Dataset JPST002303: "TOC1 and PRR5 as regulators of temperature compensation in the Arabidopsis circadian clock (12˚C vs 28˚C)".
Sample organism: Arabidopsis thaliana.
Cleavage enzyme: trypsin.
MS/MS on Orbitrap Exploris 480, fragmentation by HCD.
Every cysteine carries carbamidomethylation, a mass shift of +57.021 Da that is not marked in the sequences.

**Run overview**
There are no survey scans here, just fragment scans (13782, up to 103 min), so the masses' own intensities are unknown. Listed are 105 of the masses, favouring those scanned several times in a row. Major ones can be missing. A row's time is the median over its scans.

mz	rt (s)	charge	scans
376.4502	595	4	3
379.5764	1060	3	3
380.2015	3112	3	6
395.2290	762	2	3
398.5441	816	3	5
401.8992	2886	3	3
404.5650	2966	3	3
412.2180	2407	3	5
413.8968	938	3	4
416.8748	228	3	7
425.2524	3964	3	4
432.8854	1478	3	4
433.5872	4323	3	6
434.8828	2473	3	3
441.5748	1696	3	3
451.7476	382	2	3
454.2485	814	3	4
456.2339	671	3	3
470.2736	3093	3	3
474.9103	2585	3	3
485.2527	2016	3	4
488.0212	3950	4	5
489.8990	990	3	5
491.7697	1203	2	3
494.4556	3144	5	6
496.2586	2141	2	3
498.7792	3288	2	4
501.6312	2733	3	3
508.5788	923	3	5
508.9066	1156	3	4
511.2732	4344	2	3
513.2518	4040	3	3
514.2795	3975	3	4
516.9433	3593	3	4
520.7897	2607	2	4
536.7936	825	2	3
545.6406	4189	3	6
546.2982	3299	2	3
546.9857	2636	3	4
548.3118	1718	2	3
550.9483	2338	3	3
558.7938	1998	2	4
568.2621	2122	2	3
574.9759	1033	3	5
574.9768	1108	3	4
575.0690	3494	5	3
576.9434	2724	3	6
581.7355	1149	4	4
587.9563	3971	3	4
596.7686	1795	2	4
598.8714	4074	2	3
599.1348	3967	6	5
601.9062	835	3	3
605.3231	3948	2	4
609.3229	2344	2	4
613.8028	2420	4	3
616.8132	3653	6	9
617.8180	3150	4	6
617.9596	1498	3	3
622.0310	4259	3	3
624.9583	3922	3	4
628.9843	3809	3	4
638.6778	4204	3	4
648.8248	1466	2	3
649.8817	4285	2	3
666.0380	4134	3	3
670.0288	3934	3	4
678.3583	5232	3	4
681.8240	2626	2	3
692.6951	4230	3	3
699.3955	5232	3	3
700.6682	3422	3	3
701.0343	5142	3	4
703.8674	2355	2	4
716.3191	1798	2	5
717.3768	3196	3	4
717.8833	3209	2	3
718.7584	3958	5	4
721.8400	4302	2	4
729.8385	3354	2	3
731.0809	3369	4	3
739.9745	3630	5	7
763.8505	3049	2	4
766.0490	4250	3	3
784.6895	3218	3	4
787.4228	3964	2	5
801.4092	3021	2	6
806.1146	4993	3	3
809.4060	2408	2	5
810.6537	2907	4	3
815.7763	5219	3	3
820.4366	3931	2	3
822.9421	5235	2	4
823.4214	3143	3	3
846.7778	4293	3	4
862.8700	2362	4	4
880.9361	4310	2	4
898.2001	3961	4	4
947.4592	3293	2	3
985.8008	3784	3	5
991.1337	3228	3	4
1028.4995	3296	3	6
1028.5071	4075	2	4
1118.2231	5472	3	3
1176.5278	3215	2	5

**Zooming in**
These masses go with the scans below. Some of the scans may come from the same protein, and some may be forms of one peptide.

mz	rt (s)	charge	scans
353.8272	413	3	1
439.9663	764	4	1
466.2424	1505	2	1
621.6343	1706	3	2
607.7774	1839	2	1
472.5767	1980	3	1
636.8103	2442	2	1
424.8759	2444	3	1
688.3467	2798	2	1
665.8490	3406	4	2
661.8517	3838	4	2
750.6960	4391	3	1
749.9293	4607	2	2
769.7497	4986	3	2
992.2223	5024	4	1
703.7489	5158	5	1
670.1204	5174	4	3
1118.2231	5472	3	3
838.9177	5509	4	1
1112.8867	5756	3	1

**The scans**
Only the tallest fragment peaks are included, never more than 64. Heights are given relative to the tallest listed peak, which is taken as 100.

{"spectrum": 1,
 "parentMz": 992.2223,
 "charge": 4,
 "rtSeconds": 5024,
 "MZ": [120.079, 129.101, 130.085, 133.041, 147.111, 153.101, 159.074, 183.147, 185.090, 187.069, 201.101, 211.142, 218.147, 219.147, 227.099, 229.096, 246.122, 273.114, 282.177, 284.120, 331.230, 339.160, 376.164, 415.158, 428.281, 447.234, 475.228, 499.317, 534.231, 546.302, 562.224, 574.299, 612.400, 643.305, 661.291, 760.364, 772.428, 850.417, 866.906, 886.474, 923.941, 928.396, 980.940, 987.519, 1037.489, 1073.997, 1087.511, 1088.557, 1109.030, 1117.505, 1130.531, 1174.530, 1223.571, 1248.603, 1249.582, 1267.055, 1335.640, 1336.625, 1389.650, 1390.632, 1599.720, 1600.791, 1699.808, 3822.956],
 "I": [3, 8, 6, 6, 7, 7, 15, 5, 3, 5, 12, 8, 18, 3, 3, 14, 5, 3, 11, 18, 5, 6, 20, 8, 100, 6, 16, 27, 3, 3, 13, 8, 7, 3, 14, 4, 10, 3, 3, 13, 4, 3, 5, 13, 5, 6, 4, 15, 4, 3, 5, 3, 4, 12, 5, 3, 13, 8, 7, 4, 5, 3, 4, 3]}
Interpreted peaks: y1 +K = 147.111; y2 +A = 218.147; y3 +L = 331.230; y4 +P = 428.281; y5 +A = 499.317; y6 +L = 612.400; y7 +C = 772.428; y8 +N = 886.474; y9 +T = 987.519; y10 +T = 1088.557; y11 +C = 1248.603; y12 +S = 1335.640; b2 +DA = 187.069; b3 +P = 284.120; b4 +M = 415.158; b5 +F = 562.224; b6 +V = 661.291; b7 +V = 760.364; b20²⁺ = 1130.531; b22²⁺ +VS = 1223.571; y1-H2O = 129.101; y1-NH3 = 130.085; y13-NH3 = 1389.650; a2 = 159.074; a5 = 534.231; internal PL-CO = 183.147; internal PM-CO = 201.101; internal PL = 211.142; internal PM = 229.096; internal SNA = 273.114; internal LAP = 282.177; internal PMF = 376.164; internal PMFV = 475.228; internal PMFVV = 574.299; immonium F = 120.079; immonium C(cam) = 133.041
Suggested sequence: DAPMFVVGVNEHEYKSDLDIVSNASCTTNCLAPLAK
Reliability: 99%
Next best: -

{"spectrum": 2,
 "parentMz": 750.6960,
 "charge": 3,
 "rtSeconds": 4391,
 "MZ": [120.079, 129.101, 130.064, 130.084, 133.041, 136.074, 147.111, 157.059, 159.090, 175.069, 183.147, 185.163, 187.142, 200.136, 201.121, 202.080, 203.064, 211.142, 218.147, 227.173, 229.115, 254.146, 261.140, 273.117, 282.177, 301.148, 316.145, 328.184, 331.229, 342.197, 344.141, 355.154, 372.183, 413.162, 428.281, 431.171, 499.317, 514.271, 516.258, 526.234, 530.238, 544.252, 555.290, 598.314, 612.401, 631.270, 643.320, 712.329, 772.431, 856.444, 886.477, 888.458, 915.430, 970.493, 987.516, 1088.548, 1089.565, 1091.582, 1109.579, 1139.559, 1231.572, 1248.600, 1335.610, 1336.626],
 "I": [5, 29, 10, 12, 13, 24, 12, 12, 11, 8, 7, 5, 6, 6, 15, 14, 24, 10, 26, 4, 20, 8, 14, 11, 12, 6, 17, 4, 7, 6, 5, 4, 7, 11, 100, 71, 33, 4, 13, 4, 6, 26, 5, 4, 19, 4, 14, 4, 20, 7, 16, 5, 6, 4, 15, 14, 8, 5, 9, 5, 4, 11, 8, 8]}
Relative to scan 1, the neutral mass is about 1715.79 Da lighter. Recurring here: that scan's y4, y5, y6, y7, y8, y9, y11 and y12.
Interpreted peaks: y1 +K = 147.111; y2 +A = 218.147; y3 +L = 331.229; y4 +P = 428.281; y5 +A = 499.317; y6 +L = 612.401; y7 +C = 772.431; y8 +N = 886.477; y9 +T = 987.516; y11 +CT = 1248.600; y12 +S = 1335.610; b2 +SD = 203.064; b3 +L = 316.145; b4 +D = 431.171; b5 +I = 544.252; b6 +V = 643.320; b9 +SNA = 915.430; y1-H2O = 129.101; y1-NH3 = 130.084; y2-H2O = 200.136; y2-NH3 = 201.121; y9-NH3 = 970.493; y11-NH3 = 1231.572; b4-H2O = 413.162; a2 = 175.069; a5 = 516.258; internal PL-CO = 183.147; internal SN = 202.080; internal PL = 211.142; internal DL = 229.115; internal SNA = 273.117; internal LAP = 282.177; internal VSN = 301.148; internal DIV = 328.184; internal LDI = 342.197; internal DLD = 344.141; internal VSNA = 372.183; immonium C(cam) = 133.041
Suggested sequence: SDLDIVSNASCTTNCLAPLAK
Reliability: 99%
Next best: -

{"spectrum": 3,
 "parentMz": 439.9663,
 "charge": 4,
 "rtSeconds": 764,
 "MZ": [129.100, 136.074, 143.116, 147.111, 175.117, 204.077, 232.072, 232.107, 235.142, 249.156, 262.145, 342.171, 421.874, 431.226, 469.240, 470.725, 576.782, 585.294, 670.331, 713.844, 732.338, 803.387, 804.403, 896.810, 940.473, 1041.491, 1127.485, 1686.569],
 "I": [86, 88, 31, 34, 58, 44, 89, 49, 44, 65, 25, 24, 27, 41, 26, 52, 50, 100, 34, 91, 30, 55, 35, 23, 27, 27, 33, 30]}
Interpreted peaks: y1 +R = 175.117; y7 = 803.387; y8²⁺ +H = 470.725; y9 +T = 1041.491; y12²⁺ +GLQ = 670.331; y13²⁺ +S = 713.844; b2 +AC = 232.072; y5-H2O = 585.294; a2 = 204.077
Suggested sequence: ACVSGLQTHAEENKGR
Reliability: 99%
Next best: -

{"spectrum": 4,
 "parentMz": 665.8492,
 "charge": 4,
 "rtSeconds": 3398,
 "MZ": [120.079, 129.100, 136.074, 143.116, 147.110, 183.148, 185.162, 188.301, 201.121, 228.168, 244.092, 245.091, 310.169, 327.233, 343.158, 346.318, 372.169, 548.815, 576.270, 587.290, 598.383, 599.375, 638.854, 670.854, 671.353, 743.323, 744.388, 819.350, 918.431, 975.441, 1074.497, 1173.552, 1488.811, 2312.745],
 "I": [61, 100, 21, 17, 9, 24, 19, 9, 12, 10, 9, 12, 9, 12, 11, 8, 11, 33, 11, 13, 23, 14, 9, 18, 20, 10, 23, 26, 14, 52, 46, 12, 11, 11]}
Interpreted peaks: y1 +K = 147.110; y2 +Y = 310.169; y4 +HE = 576.270; y6 +NE = 819.350; y8 +GV = 975.441; y9 +V = 1074.497; y10²⁺ +V = 587.290; b2 +KV = 228.168; b3 +V = 327.233; b6 +ISA = 598.383; b11²⁺ = 548.815; b13²⁺ +PM[+15.9949] = 670.854; b14²⁺ +F = 744.388; y1-H2O = 129.100; internal IS = 201.121; internal PM[+15.9949] = 245.091; internal VNE = 343.158; immonium F = 120.079; immonium Y = 136.074; b13²⁺ M+1 = 671.353
Suggested sequence: KVVISAPSKDAPM[+15.9949]FVVGVNEHEYK
Reliability: 90%
Next best: -

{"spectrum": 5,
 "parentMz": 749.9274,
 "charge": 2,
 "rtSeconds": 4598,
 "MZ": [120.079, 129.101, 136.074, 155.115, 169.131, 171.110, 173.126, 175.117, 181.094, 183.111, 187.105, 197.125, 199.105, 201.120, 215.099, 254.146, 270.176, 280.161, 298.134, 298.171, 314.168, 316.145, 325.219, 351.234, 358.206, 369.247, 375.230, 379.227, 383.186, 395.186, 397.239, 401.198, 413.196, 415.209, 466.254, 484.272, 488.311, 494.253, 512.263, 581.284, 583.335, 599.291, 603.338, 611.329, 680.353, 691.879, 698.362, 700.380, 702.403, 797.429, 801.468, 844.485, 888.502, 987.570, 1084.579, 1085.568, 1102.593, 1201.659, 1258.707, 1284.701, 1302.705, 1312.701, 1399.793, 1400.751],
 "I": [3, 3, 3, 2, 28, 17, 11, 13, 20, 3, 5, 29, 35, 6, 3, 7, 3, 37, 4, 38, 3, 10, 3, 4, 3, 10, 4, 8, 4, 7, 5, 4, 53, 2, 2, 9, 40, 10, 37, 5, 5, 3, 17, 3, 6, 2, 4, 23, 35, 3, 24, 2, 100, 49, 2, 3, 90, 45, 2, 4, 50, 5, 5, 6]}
Interpreted peaks: y1 +R = 175.117; y3 +TV = 375.230; y4 +L = 488.311; y5 +D = 603.338; y6 +V = 702.403; y7 +V = 801.468; y8 +S = 888.502; y9 +V = 987.570; y10 +D = 1102.593; y11 +V = 1201.659; y12 +T = 1302.705; y13²⁺ +P = 700.380; b2 +VP = 197.125; b3 +T = 298.171; b4 +V = 397.239; b5 +D = 512.263; b6 +V = 611.329; b7 +S = 698.362; b8 +V = 797.429; y3-NH3 = 358.206; y10-H2O = 1084.579; y10-NH3 = 1085.568; y12-H2O = 1284.701; b3-H2O = 280.161; b4-H2O = 379.227; b5-H2O = 494.253; b7-H2O = 680.353; a2 = 169.131; a3 = 270.176; a5 = 484.272; a6 = 583.335; internal PT-CO = 171.110; internal TV-CO = 173.126; internal PT-H2O = 181.094; internal TV-H2O = 183.111; internal VS = 187.105; internal PT = 199.105; internal TV = 201.120; internal VD = 215.099; internal TVD-H2O = 298.134; internal VDV = 314.168; internal TVD = 316.145; internal VDVS = 401.198; internal PTVD = 413.196; internal TVDV = 415.209; internal PTVDVS = 599.291
Suggested sequence: VPTVDVSVVDLTVR
Reliability: 99%
Next best: -

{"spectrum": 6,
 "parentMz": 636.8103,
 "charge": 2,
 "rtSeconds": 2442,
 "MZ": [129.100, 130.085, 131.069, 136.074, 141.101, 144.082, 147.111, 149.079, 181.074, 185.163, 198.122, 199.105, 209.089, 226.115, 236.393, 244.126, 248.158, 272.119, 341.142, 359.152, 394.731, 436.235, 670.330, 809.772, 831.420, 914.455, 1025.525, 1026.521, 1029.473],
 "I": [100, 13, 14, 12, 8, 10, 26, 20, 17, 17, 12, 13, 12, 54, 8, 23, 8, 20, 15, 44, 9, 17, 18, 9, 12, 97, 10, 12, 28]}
Interpreted peaks: y1 +K = 147.111; y2 +T = 248.158; y4 +TS = 436.235; y6 +SF = 670.330; y8 +PF = 914.455; y9 +D = 1029.473; b2 +DK = 244.126; b3 +D = 359.152; y1-H2O = 129.100; y1-NH3 = 130.085; b2-H2O = 226.115; b3-H2O = 341.142
Suggested sequence: DKDPFSFTSTK
Reliability: 99%
Next best: -

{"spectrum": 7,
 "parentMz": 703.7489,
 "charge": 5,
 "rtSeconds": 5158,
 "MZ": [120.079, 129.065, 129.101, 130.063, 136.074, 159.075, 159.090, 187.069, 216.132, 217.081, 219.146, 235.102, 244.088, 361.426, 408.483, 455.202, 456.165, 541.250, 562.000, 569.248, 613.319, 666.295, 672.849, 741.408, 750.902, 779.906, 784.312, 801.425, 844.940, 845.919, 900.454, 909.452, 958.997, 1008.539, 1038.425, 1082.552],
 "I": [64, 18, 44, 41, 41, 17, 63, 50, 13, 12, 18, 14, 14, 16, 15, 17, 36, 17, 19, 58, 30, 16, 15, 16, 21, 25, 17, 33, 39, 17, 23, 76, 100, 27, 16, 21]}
Interpreted peaks: y14²⁺ = 750.902; y15²⁺ +T = 801.425; y16²⁺ +S = 844.940; y18²⁺ +VE = 958.997; b4 = 456.165; b5 +I = 569.248; b6 +P = 666.295; y1-H2O = 129.101; y17-H2O²⁺ = 900.454; internal AG = 129.065; internal TG = 159.075; internal GE = 187.069; internal ES = 217.081; internal GAD = 244.088; immonium F = 120.079; immonium W = 159.090
Suggested sequence: NPEDIPWGEAGADFVVESTGVFTDKDKAAAHLK
Reliability: 60%
Next best: -

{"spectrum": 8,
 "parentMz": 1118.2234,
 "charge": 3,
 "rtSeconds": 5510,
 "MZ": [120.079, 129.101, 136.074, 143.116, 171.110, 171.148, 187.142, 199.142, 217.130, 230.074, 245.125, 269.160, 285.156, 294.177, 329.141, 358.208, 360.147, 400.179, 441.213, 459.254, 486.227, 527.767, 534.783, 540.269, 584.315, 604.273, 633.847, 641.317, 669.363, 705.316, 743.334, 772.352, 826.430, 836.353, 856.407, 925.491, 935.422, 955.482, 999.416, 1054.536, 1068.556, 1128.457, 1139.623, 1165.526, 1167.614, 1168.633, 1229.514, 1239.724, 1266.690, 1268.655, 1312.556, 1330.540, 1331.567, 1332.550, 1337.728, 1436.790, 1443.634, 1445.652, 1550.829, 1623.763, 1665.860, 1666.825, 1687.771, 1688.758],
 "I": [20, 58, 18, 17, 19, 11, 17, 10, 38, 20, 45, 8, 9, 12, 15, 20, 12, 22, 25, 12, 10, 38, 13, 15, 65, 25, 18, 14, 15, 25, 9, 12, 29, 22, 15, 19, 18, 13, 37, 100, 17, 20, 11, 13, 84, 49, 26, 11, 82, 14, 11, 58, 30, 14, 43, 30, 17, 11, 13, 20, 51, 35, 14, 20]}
Interpreted peaks: y2 +FK = 294.177; y3 +M[+15.9949] = 441.213; y4 +Y = 604.273; y5 +T = 705.316; y6 +M = 836.353; y7 +Y = 999.416; y8 +E = 1128.457; y9 +T = 1229.514; y10 +T = 1330.540; y11 +I = 1443.634; y13 +PF = 1687.771; b2 +VV = 199.142; b7 = 826.430; b8 +V = 925.491; b9 +E = 1054.536; b9²⁺ = 527.767; b10 +L = 1167.614; b10²⁺ = 584.315; b11 +V = 1266.690; b11²⁺ = 633.847; b12 +A = 1337.728; b12²⁺ = 669.363; b13 +V = 1436.790; b14 +N = 1550.829; b15 +D = 1665.860; b17²⁺ +PF = 955.482; y1-H2O = 129.101; y5-CH4SO = 641.317; y7-CH4SO = 935.422; y10-H2O = 1312.556; y13-CH4SO = 1623.763; a2 = 171.148; a10 = 1139.623; internal VA-CO = 143.116; internal VA = 171.110; internal PF-CO = 217.130; internal ND = 230.074; internal PF = 245.125; internal VND = 329.141; internal PFI = 358.208; internal AVND = 400.179; internal PFIT = 459.254; internal RDDV = 486.227; immonium F = 120.079; immonium Y = 136.074
Suggested sequence: VVLQRDDVELVAVNDPFITTEYMTYM[+15.9949]FK
Reliability: 99%
Next best: -

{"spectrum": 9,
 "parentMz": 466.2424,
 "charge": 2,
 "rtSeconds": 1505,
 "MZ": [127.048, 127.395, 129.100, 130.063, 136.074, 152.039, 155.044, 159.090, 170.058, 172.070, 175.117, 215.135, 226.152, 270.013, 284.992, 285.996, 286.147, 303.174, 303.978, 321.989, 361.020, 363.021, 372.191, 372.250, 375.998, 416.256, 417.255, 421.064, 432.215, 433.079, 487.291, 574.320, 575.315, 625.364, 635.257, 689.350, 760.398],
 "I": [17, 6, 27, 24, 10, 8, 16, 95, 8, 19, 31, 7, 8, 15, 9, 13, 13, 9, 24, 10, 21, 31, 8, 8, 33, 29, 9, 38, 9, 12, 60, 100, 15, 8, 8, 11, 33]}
Interpreted peaks: y1 +R = 175.117; y2 +Q = 303.174; y3 +I = 416.256; y4 +A = 487.291; y5 +S = 574.320; y6 +W = 760.398; b2 +GN = 172.070; y2-NH3 = 286.147; y6-NH3²⁺ = 372.191; b2-NH3 = 155.044; immonium W = 159.090
Suggested sequence: GNWSAIQR
Reliability: 99%
Next best: -

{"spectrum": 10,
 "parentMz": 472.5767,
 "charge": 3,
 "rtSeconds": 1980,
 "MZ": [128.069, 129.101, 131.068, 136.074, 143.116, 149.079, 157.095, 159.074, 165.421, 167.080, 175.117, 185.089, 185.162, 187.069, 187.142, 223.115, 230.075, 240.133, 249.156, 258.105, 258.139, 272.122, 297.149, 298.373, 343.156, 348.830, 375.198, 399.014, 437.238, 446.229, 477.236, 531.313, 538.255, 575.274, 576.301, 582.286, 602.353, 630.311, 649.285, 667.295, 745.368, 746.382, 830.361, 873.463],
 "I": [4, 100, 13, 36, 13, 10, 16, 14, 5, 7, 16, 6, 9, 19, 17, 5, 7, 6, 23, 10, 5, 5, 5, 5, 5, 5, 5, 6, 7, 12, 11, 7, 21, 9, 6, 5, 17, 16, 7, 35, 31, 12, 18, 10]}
Interpreted peaks: y1 +R = 175.117; y3 +AE = 375.198; y4 +A = 446.229; y5 +E = 575.274; y7 +GL = 745.368; y8 +K = 873.463; y8²⁺ = 437.238; y12²⁺ = 630.311; b2 +GV = 157.095; b3 +D = 272.122; b4 +A = 343.156; b10-NH3²⁺ = 477.236; a2 = 129.101; internal DAA = 258.105
Suggested sequence: GVDAAEKGLEAAER
Reliability: 99%
Next best: -

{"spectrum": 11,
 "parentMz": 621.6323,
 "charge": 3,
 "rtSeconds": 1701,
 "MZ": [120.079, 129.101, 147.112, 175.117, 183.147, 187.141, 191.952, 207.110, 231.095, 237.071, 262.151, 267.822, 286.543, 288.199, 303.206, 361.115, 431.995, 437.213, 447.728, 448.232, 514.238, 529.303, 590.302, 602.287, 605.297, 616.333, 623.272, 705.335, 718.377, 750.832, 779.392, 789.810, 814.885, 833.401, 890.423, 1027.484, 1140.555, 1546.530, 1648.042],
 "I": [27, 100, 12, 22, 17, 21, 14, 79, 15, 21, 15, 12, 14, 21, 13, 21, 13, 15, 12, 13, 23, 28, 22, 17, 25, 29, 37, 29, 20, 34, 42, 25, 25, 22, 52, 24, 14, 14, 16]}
Interpreted peaks: y1 +R = 175.117; y5 = 605.297; y6 +I = 718.377; y7 +D = 833.401; y8 +G = 890.423; y9 +H = 1027.484; y9²⁺ = 514.238; y10 +L = 1140.555; y13²⁺ +CEA = 750.832; y14²⁺ +K = 814.885; a2 = 207.110; internal CEA = 361.115; immonium F = 120.079
Suggested sequence: SFKCEALHGDISQSQR
Reliability: 99%
Next best: -

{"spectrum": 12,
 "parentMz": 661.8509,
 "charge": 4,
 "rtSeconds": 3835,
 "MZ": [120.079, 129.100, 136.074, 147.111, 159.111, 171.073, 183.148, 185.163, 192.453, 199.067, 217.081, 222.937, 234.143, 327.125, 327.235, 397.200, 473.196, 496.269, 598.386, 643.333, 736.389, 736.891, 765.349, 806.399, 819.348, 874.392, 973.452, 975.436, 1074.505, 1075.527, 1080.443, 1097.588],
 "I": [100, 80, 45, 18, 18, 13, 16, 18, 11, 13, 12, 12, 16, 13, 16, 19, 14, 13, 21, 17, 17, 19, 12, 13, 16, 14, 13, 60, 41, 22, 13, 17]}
Against scan 4, the neutral mass is about 15.99 Da lighter. The peaks in common include scan 4's b3, b6, y1, y6, y8 and y9. Shifted by that mass, divided by the ion's charge: scan 4's b14²⁺ to 736.389.
Interpreted peaks: y1 +K = 147.111; y6 = 819.348; y8 +GV = 975.436; y9 +V = 1074.505; y22³⁺ = 806.399; b3 +KVV = 327.235; b6 +ISA = 598.386; b14²⁺ = 736.389; y1-H2O = 129.100; immonium F = 120.079; immonium Y = 136.074; b14²⁺ M+1 = 736.891
Suggested sequence: KVVISAPSKDAPMFVVGVNEHEYK
Reliability: 90%
Next best: -

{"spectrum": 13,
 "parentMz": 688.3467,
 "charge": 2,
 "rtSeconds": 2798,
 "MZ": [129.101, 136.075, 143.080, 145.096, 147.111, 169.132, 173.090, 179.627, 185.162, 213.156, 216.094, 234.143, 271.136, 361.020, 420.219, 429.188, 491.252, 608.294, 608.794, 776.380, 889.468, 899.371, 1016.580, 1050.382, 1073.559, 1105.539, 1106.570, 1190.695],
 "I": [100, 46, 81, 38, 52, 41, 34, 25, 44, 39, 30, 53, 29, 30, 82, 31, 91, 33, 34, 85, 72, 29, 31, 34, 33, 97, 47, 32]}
Interpreted peaks: y1 +K = 147.111; y2 +S = 234.143; y3 +W = 420.219; y4 +A = 491.252; y7 +DAV = 776.380; y8 +I = 889.468; y10 +SE = 1105.539; b2 +AA = 143.080; b3 +Q = 271.136; y1-H2O = 129.101; y11-H2O²⁺ = 608.294; y11-NH3²⁺ = 608.794; internal QS = 216.094
Suggested sequence: AAQSEIDAVAWSK
Reliability: 99%
Next best: -

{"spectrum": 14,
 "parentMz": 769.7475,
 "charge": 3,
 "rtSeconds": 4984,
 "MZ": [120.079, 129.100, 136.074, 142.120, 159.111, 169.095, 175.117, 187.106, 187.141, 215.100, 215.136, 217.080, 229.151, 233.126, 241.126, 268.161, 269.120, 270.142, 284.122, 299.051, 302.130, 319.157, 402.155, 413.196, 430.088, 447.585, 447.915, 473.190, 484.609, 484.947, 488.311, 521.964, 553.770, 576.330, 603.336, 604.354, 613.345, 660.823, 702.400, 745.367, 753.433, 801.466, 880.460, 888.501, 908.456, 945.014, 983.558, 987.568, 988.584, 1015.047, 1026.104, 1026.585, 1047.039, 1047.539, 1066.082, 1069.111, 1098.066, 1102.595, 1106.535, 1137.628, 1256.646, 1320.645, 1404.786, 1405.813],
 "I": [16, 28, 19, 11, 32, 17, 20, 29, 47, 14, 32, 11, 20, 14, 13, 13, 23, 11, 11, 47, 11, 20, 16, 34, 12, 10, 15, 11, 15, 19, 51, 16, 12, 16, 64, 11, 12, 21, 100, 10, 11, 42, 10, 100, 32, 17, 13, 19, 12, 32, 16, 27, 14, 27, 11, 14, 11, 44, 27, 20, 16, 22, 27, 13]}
Relative to scan 5, this peptide measures about 808.38 Da heavier. Recurring here: that scan's y1, y4, y5, y6, y7, y8, y9 and y10. Shifted by that mass: that scan's b3 to 1106.535 (b10 here), b5 to 1320.645 (b12 here).
Interpreted peaks: y1 +R = 175.117; y4 +LTV = 488.311; y5 +D = 603.336; y6 +V = 702.400; y7 +V = 801.466; y8 +S = 888.501; y9 +V = 987.568; y10 +D = 1102.595; y17²⁺ = 945.014; y19²⁺ +GM[+15.9949] = 1047.039; b2 +LT = 215.136; b8 = 908.456; b10 +PT = 1106.535; b10²⁺ = 553.770; b12 +VD = 1320.645; b12²⁺ = 660.823; y19-CH4SO²⁺ = 1015.047; b12-CH4SO = 1256.646; b14-NH3²⁺ = 745.367; a2 = 187.141; a8 = 880.460; internal DVS-H2O = 284.122; internal DVS = 302.130; internal PTVD = 413.196; immonium F = 120.079; y19²⁺ M+1 = 1047.539
Suggested sequence: LTGM[+15.9949]SFRVPTVDVSVVDLTVR
Reliability: 90%
Next best: -

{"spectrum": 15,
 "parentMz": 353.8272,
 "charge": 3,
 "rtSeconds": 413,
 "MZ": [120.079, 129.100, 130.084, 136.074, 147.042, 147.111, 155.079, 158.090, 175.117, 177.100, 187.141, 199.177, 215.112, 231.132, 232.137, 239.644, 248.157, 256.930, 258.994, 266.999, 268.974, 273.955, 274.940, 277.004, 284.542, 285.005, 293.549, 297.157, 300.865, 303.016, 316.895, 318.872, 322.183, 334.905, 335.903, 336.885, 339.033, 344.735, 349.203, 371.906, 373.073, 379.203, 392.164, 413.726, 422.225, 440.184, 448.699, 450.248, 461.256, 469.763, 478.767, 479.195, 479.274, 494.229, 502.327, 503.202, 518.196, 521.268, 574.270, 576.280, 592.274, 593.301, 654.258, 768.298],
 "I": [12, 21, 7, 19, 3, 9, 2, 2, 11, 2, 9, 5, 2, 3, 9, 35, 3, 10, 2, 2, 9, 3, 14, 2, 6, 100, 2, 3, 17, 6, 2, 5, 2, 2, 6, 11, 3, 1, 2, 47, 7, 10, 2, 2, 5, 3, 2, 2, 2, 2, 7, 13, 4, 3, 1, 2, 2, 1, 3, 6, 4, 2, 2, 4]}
Interpreted peaks: y1 +R = 175.117; y2 +G = 232.137; y3 +F = 379.203; y4 +D = 494.229; y5 +C = 654.258; y6 +N = 768.298; y7²⁺ +K = 448.699; y1-NH3 = 158.090; y2-NH3 = 215.112; y7-NH3²⁺ = 440.184; immonium F = 120.079; immonium Y = 136.074
Suggested sequence: YKNCDFGR
Reliability: 99%
Next best: -

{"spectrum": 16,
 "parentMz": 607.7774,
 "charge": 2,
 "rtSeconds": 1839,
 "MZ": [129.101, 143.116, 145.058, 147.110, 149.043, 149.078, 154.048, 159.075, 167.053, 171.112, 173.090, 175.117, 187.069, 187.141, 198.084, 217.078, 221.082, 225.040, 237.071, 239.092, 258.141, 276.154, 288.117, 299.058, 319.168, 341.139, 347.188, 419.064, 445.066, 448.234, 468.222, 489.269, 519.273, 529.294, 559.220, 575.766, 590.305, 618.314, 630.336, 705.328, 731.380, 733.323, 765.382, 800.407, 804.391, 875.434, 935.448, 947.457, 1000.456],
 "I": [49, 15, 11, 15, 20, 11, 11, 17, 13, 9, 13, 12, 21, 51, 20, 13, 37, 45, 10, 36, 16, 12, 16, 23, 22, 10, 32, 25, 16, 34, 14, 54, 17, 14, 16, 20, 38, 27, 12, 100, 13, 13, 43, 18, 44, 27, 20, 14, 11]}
Interpreted peaks: y1 +R = 175.117; y3 +GS = 319.168; y5 +GI = 489.269; y6 +E = 618.314; y7 +F = 765.382; b2 +GS = 145.058; y9-CH4SO = 935.448; b3-H2O = 198.084
Suggested sequence: GSASM[+15.9949]FEGIGSR
Reliability: 99%
Next best: -

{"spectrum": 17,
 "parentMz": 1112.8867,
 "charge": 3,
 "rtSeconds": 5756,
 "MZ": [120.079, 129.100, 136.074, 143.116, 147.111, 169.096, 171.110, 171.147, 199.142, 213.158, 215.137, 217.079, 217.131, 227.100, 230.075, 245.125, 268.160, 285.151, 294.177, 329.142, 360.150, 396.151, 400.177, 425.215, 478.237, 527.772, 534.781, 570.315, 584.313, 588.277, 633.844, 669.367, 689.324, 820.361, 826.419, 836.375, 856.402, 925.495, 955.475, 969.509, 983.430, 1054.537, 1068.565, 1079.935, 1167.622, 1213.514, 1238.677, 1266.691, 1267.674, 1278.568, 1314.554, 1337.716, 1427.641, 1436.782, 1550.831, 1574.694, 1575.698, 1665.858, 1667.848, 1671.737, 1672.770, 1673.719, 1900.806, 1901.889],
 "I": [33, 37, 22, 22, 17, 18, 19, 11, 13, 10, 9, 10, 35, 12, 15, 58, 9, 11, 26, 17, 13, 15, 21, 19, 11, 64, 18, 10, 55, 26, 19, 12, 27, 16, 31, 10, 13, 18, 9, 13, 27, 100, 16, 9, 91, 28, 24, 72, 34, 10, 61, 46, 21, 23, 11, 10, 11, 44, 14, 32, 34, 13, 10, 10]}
Against scan 8, this peptide measures about 16.01 Da lighter. Shared peaks include scan 8's b11, b11²⁺, b12, b12²⁺, b13, b14, b15 and y2. Moved by the same mass: that scan's y4 to 588.277, y6 to 820.361, y9 to 1213.514, y10 to 1314.554, y11 to 1427.641.
Interpreted peaks: y1 +K = 147.111; y2 +F = 294.177; y3 +M = 425.215; y4 +Y = 588.277; y5 +T = 689.324; y6 +M = 820.361; y7 +Y = 983.430; y9 +TE = 1213.514; y10 +T = 1314.554; y11 +I = 1427.641; y12 +F = 1574.694; y13 +P = 1671.737; y13²⁺ = 836.375; y15 +ND = 1900.806; b2 +VV = 199.142; b7 = 826.419; b8 +V = 925.495; b9 +E = 1054.537; b9²⁺ = 527.772; b10 +L = 1167.622; b10²⁺ = 584.313; b11 +V = 1266.691; b11²⁺ = 633.844; b12 +A = 1337.716; b12²⁺ = 669.367; b13 +V = 1436.782; b14 +N = 1550.831; b15 +D = 1665.858; y1-H2O = 129.100; a2 = 171.147; internal VA-CO = 143.116; internal VA = 171.110; internal VL = 213.158; internal IT = 215.137; internal PF-CO = 217.131; internal ND = 230.075; internal PF = 245.125; internal AVN = 285.151; internal VND = 329.142; internal DPF = 360.150; internal YMT = 396.151; internal AVND = 400.177; immonium F = 120.079; immonium Y = 136.074; y12 M+1 = 1575.698
Suggested sequence: VVLQRDDVELVAVNDPFITTEYMTYMFK
Reliability: 99%
Next best: -

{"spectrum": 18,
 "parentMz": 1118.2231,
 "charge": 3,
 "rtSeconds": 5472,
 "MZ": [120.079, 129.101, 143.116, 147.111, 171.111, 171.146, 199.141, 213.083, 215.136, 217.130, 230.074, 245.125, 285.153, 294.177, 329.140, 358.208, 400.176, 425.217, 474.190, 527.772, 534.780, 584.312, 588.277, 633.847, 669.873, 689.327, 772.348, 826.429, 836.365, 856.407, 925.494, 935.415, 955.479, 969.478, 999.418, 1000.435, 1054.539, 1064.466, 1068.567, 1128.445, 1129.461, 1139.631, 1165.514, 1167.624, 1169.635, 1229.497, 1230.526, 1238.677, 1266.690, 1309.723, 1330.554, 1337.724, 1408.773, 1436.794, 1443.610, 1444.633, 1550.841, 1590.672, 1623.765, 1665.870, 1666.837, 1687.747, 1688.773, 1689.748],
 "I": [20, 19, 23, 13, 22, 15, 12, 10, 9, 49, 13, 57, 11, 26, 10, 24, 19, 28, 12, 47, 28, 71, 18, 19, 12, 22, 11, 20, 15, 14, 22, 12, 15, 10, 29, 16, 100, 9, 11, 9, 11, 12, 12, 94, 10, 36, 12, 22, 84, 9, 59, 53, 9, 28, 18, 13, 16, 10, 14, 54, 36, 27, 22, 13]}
The same precursor as scan 8. A modification may sit on another residue here, which would move the fragments between the two sites. Shared peaks include that scan's b15, y2, y6, y7, y8, y9, y10 and y13.
Interpreted peaks: y1 +K = 147.111; y2 +F = 294.177; y3 +M = 425.217; y4 +Y = 588.277; y5 +T = 689.327; y6 +M[+15.9949] = 836.365; y7 +Y = 999.418; y8 +E = 1128.445; y9 +T = 1229.497; y10 +T = 1330.554; y13 +PFI = 1687.747; b2 +VV = 199.141; b7 = 826.429; b8 +V = 925.494; b9 +E = 1054.539; b9²⁺ = 527.772; b10 +L = 1167.624; b10²⁺ = 584.312; b11 +V = 1266.690; b11²⁺ = 633.847; b12 +A = 1337.724; b13 +V = 1436.794; b14 +N = 1550.841; b15 +D = 1665.870; y1-H2O = 129.101; y7-CH4SO = 935.415; y8-CH4SO = 1064.466; y9-CH4SO = 1165.514; y13-CH4SO = 1623.765; a2 = 171.146; a10 = 1139.631; a12 = 1309.723; internal VA-CO = 143.116; internal VA = 171.111; internal DP = 213.083; internal IT = 215.136; internal PF-CO = 217.130; internal ND = 230.074; internal PF = 245.125; internal AVN = 285.153; internal VND = 329.140; internal PFI = 358.208; internal AVND = 400.176; internal NDPF = 474.190; immonium F = 120.079
Suggested sequence: VVLQRDDVELVAVNDPFITTEYM[+15.9949]TYMFK
Reliability: 99%
Next best: -

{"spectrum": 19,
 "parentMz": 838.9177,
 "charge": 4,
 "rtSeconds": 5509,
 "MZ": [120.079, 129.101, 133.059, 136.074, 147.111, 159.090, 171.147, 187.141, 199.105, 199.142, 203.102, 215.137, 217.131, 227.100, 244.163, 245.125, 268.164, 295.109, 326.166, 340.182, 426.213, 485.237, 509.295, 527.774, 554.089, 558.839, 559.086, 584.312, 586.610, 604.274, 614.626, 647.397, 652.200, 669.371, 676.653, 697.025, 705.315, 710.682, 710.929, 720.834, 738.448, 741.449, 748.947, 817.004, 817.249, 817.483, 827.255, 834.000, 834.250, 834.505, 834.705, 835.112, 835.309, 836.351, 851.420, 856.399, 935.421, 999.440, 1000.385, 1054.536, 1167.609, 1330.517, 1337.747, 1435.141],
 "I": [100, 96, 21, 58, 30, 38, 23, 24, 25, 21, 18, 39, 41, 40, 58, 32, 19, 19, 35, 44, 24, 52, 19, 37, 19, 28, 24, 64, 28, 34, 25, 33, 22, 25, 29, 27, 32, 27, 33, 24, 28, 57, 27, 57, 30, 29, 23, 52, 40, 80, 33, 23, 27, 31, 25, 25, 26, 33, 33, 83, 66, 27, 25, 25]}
The same neutral mass as scan 18, at another charge. A modification may sit on another residue here, which would move the fragments between the two sites. Recurring here: scan 18's b9, b9²⁺, b10, b10²⁺, b12, y1, y6 and y7.
Interpreted peaks: y1 +K = 147.111; y4 +YM[+15.9949]F = 604.274; y5 +T = 705.315; y6 +M = 836.351; y7 +Y = 999.440; b2 +VV = 199.142; b9 = 1054.536; b9²⁺ = 527.774; b10 +L = 1167.609; b10²⁺ = 584.312; b12 +VA = 1337.747; b12²⁺ = 669.371; y1-H2O = 129.101; y7-CH4SO = 935.421; a2 = 171.147; immonium F = 120.079; immonium Y = 136.074
Suggested sequence: VVLQRDDVELVAVNDPFITTEYMTYM[+15.9949]FK
Reliability: 90%
Next best: -

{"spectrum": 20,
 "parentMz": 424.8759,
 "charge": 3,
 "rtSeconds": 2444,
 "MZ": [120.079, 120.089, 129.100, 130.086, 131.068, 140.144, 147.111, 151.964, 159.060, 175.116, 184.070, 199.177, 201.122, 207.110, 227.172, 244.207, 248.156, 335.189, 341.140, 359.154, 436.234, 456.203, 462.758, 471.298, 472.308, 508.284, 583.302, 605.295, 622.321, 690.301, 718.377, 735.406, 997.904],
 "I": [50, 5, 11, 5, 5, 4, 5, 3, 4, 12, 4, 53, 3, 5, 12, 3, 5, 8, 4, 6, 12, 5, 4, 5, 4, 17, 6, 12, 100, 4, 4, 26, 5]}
The same neutral mass as scan 6, at another charge and at about the same time. Recurring here: scan 6's b3, y1, y2 and y4.
Interpreted peaks: y1 +K = 147.111; y2 +T = 248.156; y3 +S = 335.189; y4 +T = 436.234; y5 +F = 583.302; b3 +DKD = 359.154; b4 +P = 456.203; b6 +FS = 690.301; y1-H2O = 129.100; y1-NH3 = 130.086; b3-H2O = 341.140; immonium F = 120.079
Suggested sequence: DKDPFSFTSTK
Reliability: 99%
Next best: -

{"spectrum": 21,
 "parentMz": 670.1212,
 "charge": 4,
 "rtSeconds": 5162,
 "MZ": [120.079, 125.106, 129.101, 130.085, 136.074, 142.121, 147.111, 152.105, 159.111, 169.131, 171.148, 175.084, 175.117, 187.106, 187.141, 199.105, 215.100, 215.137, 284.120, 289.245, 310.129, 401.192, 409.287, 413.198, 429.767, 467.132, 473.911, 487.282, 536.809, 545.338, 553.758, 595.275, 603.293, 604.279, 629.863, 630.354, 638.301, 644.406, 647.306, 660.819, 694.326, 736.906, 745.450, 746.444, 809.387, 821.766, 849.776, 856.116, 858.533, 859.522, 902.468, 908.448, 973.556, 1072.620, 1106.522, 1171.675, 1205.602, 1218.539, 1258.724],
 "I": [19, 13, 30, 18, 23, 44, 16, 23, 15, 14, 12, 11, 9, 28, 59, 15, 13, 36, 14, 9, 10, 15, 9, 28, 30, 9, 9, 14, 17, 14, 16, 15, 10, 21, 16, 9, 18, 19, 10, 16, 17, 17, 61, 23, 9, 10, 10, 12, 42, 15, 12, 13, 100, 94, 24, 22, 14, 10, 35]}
Compared with scan 14, this peptide measures about 370.24 Da heavier. The peaks in common include that scan's b2, b8 and b12²⁺. Shifted by that mass: scan 14's y4 to 858.533 (y7 here), y5 to 973.556 (y8 here), y6 to 1072.620 (y9 here), y8 to 1258.724 (y11 here).
Interpreted peaks: y1 +K = 147.111; y4 +RLE = 545.338; y5 +V = 644.406; y6 +T = 745.450; y7 +L = 858.533; y7²⁺ = 429.767; y8 +D = 973.556; y8²⁺ = 487.282; y9 +V = 1072.620; y9²⁺ = 536.809; y10 +V = 1171.675; y11 +S = 1258.724; y11²⁺ = 629.863; y13²⁺ +DV = 736.906; y22³⁺ = 821.766; b2 +LT = 215.137; b7 = 809.387; b8 +V = 908.448; b11 +PTV = 1205.602; b12²⁺ +D = 660.819; y1-H2O = 129.101; y1-NH3 = 130.085; a2 = 187.141; internal VS-CO = 159.111; internal VS = 187.106; internal PT = 199.105; internal VD = 215.100; internal PTVD = 413.198; immonium F = 120.079
Suggested sequence: LTGM[+15.9949]SFRVPTVDVSVVDLTVRLEK
Reliability: 99%
Next best: -

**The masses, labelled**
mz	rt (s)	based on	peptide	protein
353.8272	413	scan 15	YKNCDFGR	CKB3
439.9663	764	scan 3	ACVSGLQTHAEENKGR	BIG
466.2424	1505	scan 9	GNWSAIQR	TOR1
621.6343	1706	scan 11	SFKCEALHGDISQSQR	RH53
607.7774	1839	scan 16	GSASM[+15.9949]FEGIGSR	RH53
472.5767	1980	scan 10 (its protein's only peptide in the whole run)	GVDAAEKGLEAAER	YCF37 (A0A178VUP0) (rests on one peptide)
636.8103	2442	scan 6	DKDPFSFTSTK	CKB3
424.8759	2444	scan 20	DKDPFSFTSTK	CKB3
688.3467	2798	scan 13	AAQSEIDAVAWSK	DRP1A
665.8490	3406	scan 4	KVVISAPSKDAPM[+15.9949]FVVGVNEHEYK	GAPC2 (or a close relative)
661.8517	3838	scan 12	KVVISAPSKDAPMFVVGVNEHEYK	GAPC2 (or a close relative)
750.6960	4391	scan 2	SDLDIVSNASCTTNCLAPLAK	GAPC2 (or a close relative)
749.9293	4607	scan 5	VPTVDVSVVDLTVR	GAPC2 (or a close relative)
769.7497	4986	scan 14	LTGM[+15.9949]SFRVPTVDVSVVDLTVR	GAPC2 (or a close relative)
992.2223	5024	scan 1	DAPMFVVGVNEHEYKSDLDIVSNASCTTNCLAPLAK	GAPC2 (or a close relative)
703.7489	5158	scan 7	NPEDIPWGEAGADFVVESTGVFTDKDKAAAHLK (uncertain)	GAPC2, if the peptide is right
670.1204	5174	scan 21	LTGM[+15.9949]SFRVPTVDVSVVDLTVRLEK	GAPC2 (or a close relative)
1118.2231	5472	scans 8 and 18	VVLQRDDVELVAVNDPFITTEYM[+15.9949]TYMFK	GAPC2 (or a close relative)
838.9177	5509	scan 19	VVLQRDDVELVAVNDPFITTEYMTYM[+15.9949]FK	GAPC2 (or a close relative)
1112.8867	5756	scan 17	VVLQRDDVELVAVNDPFITTEYMTYMFK	GAPC2 (or a close relative)

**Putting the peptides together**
- Scans 1, 2, 4, 5, 8, 12, 14, 17, 18, 19 and 21: 7 peptides of Glyceraldehyde-3-phosphate dehydrogenase GAPC2, cytosolic (GAPC2, Q9FX54). These scans cover residues 23-50, 122-166 and 232-255 of its 338 residues. Each could also come from a close relative. Scan 7 may belong here too.
- Scans 6, 15 and 20: 2 peptides of Casein kinase II subunit beta-3 (CKB3, O81275). These scans cover residues 53-63 and 182-189 of its 276 residues.
- Scans 11 and 16: 2 peptides of DEAD-box ATP-dependent RNA helicase 53, mitochondrial (RH53, Q9LUW5). These scans cover residues 372-387 and 482-493 of its 616 residues.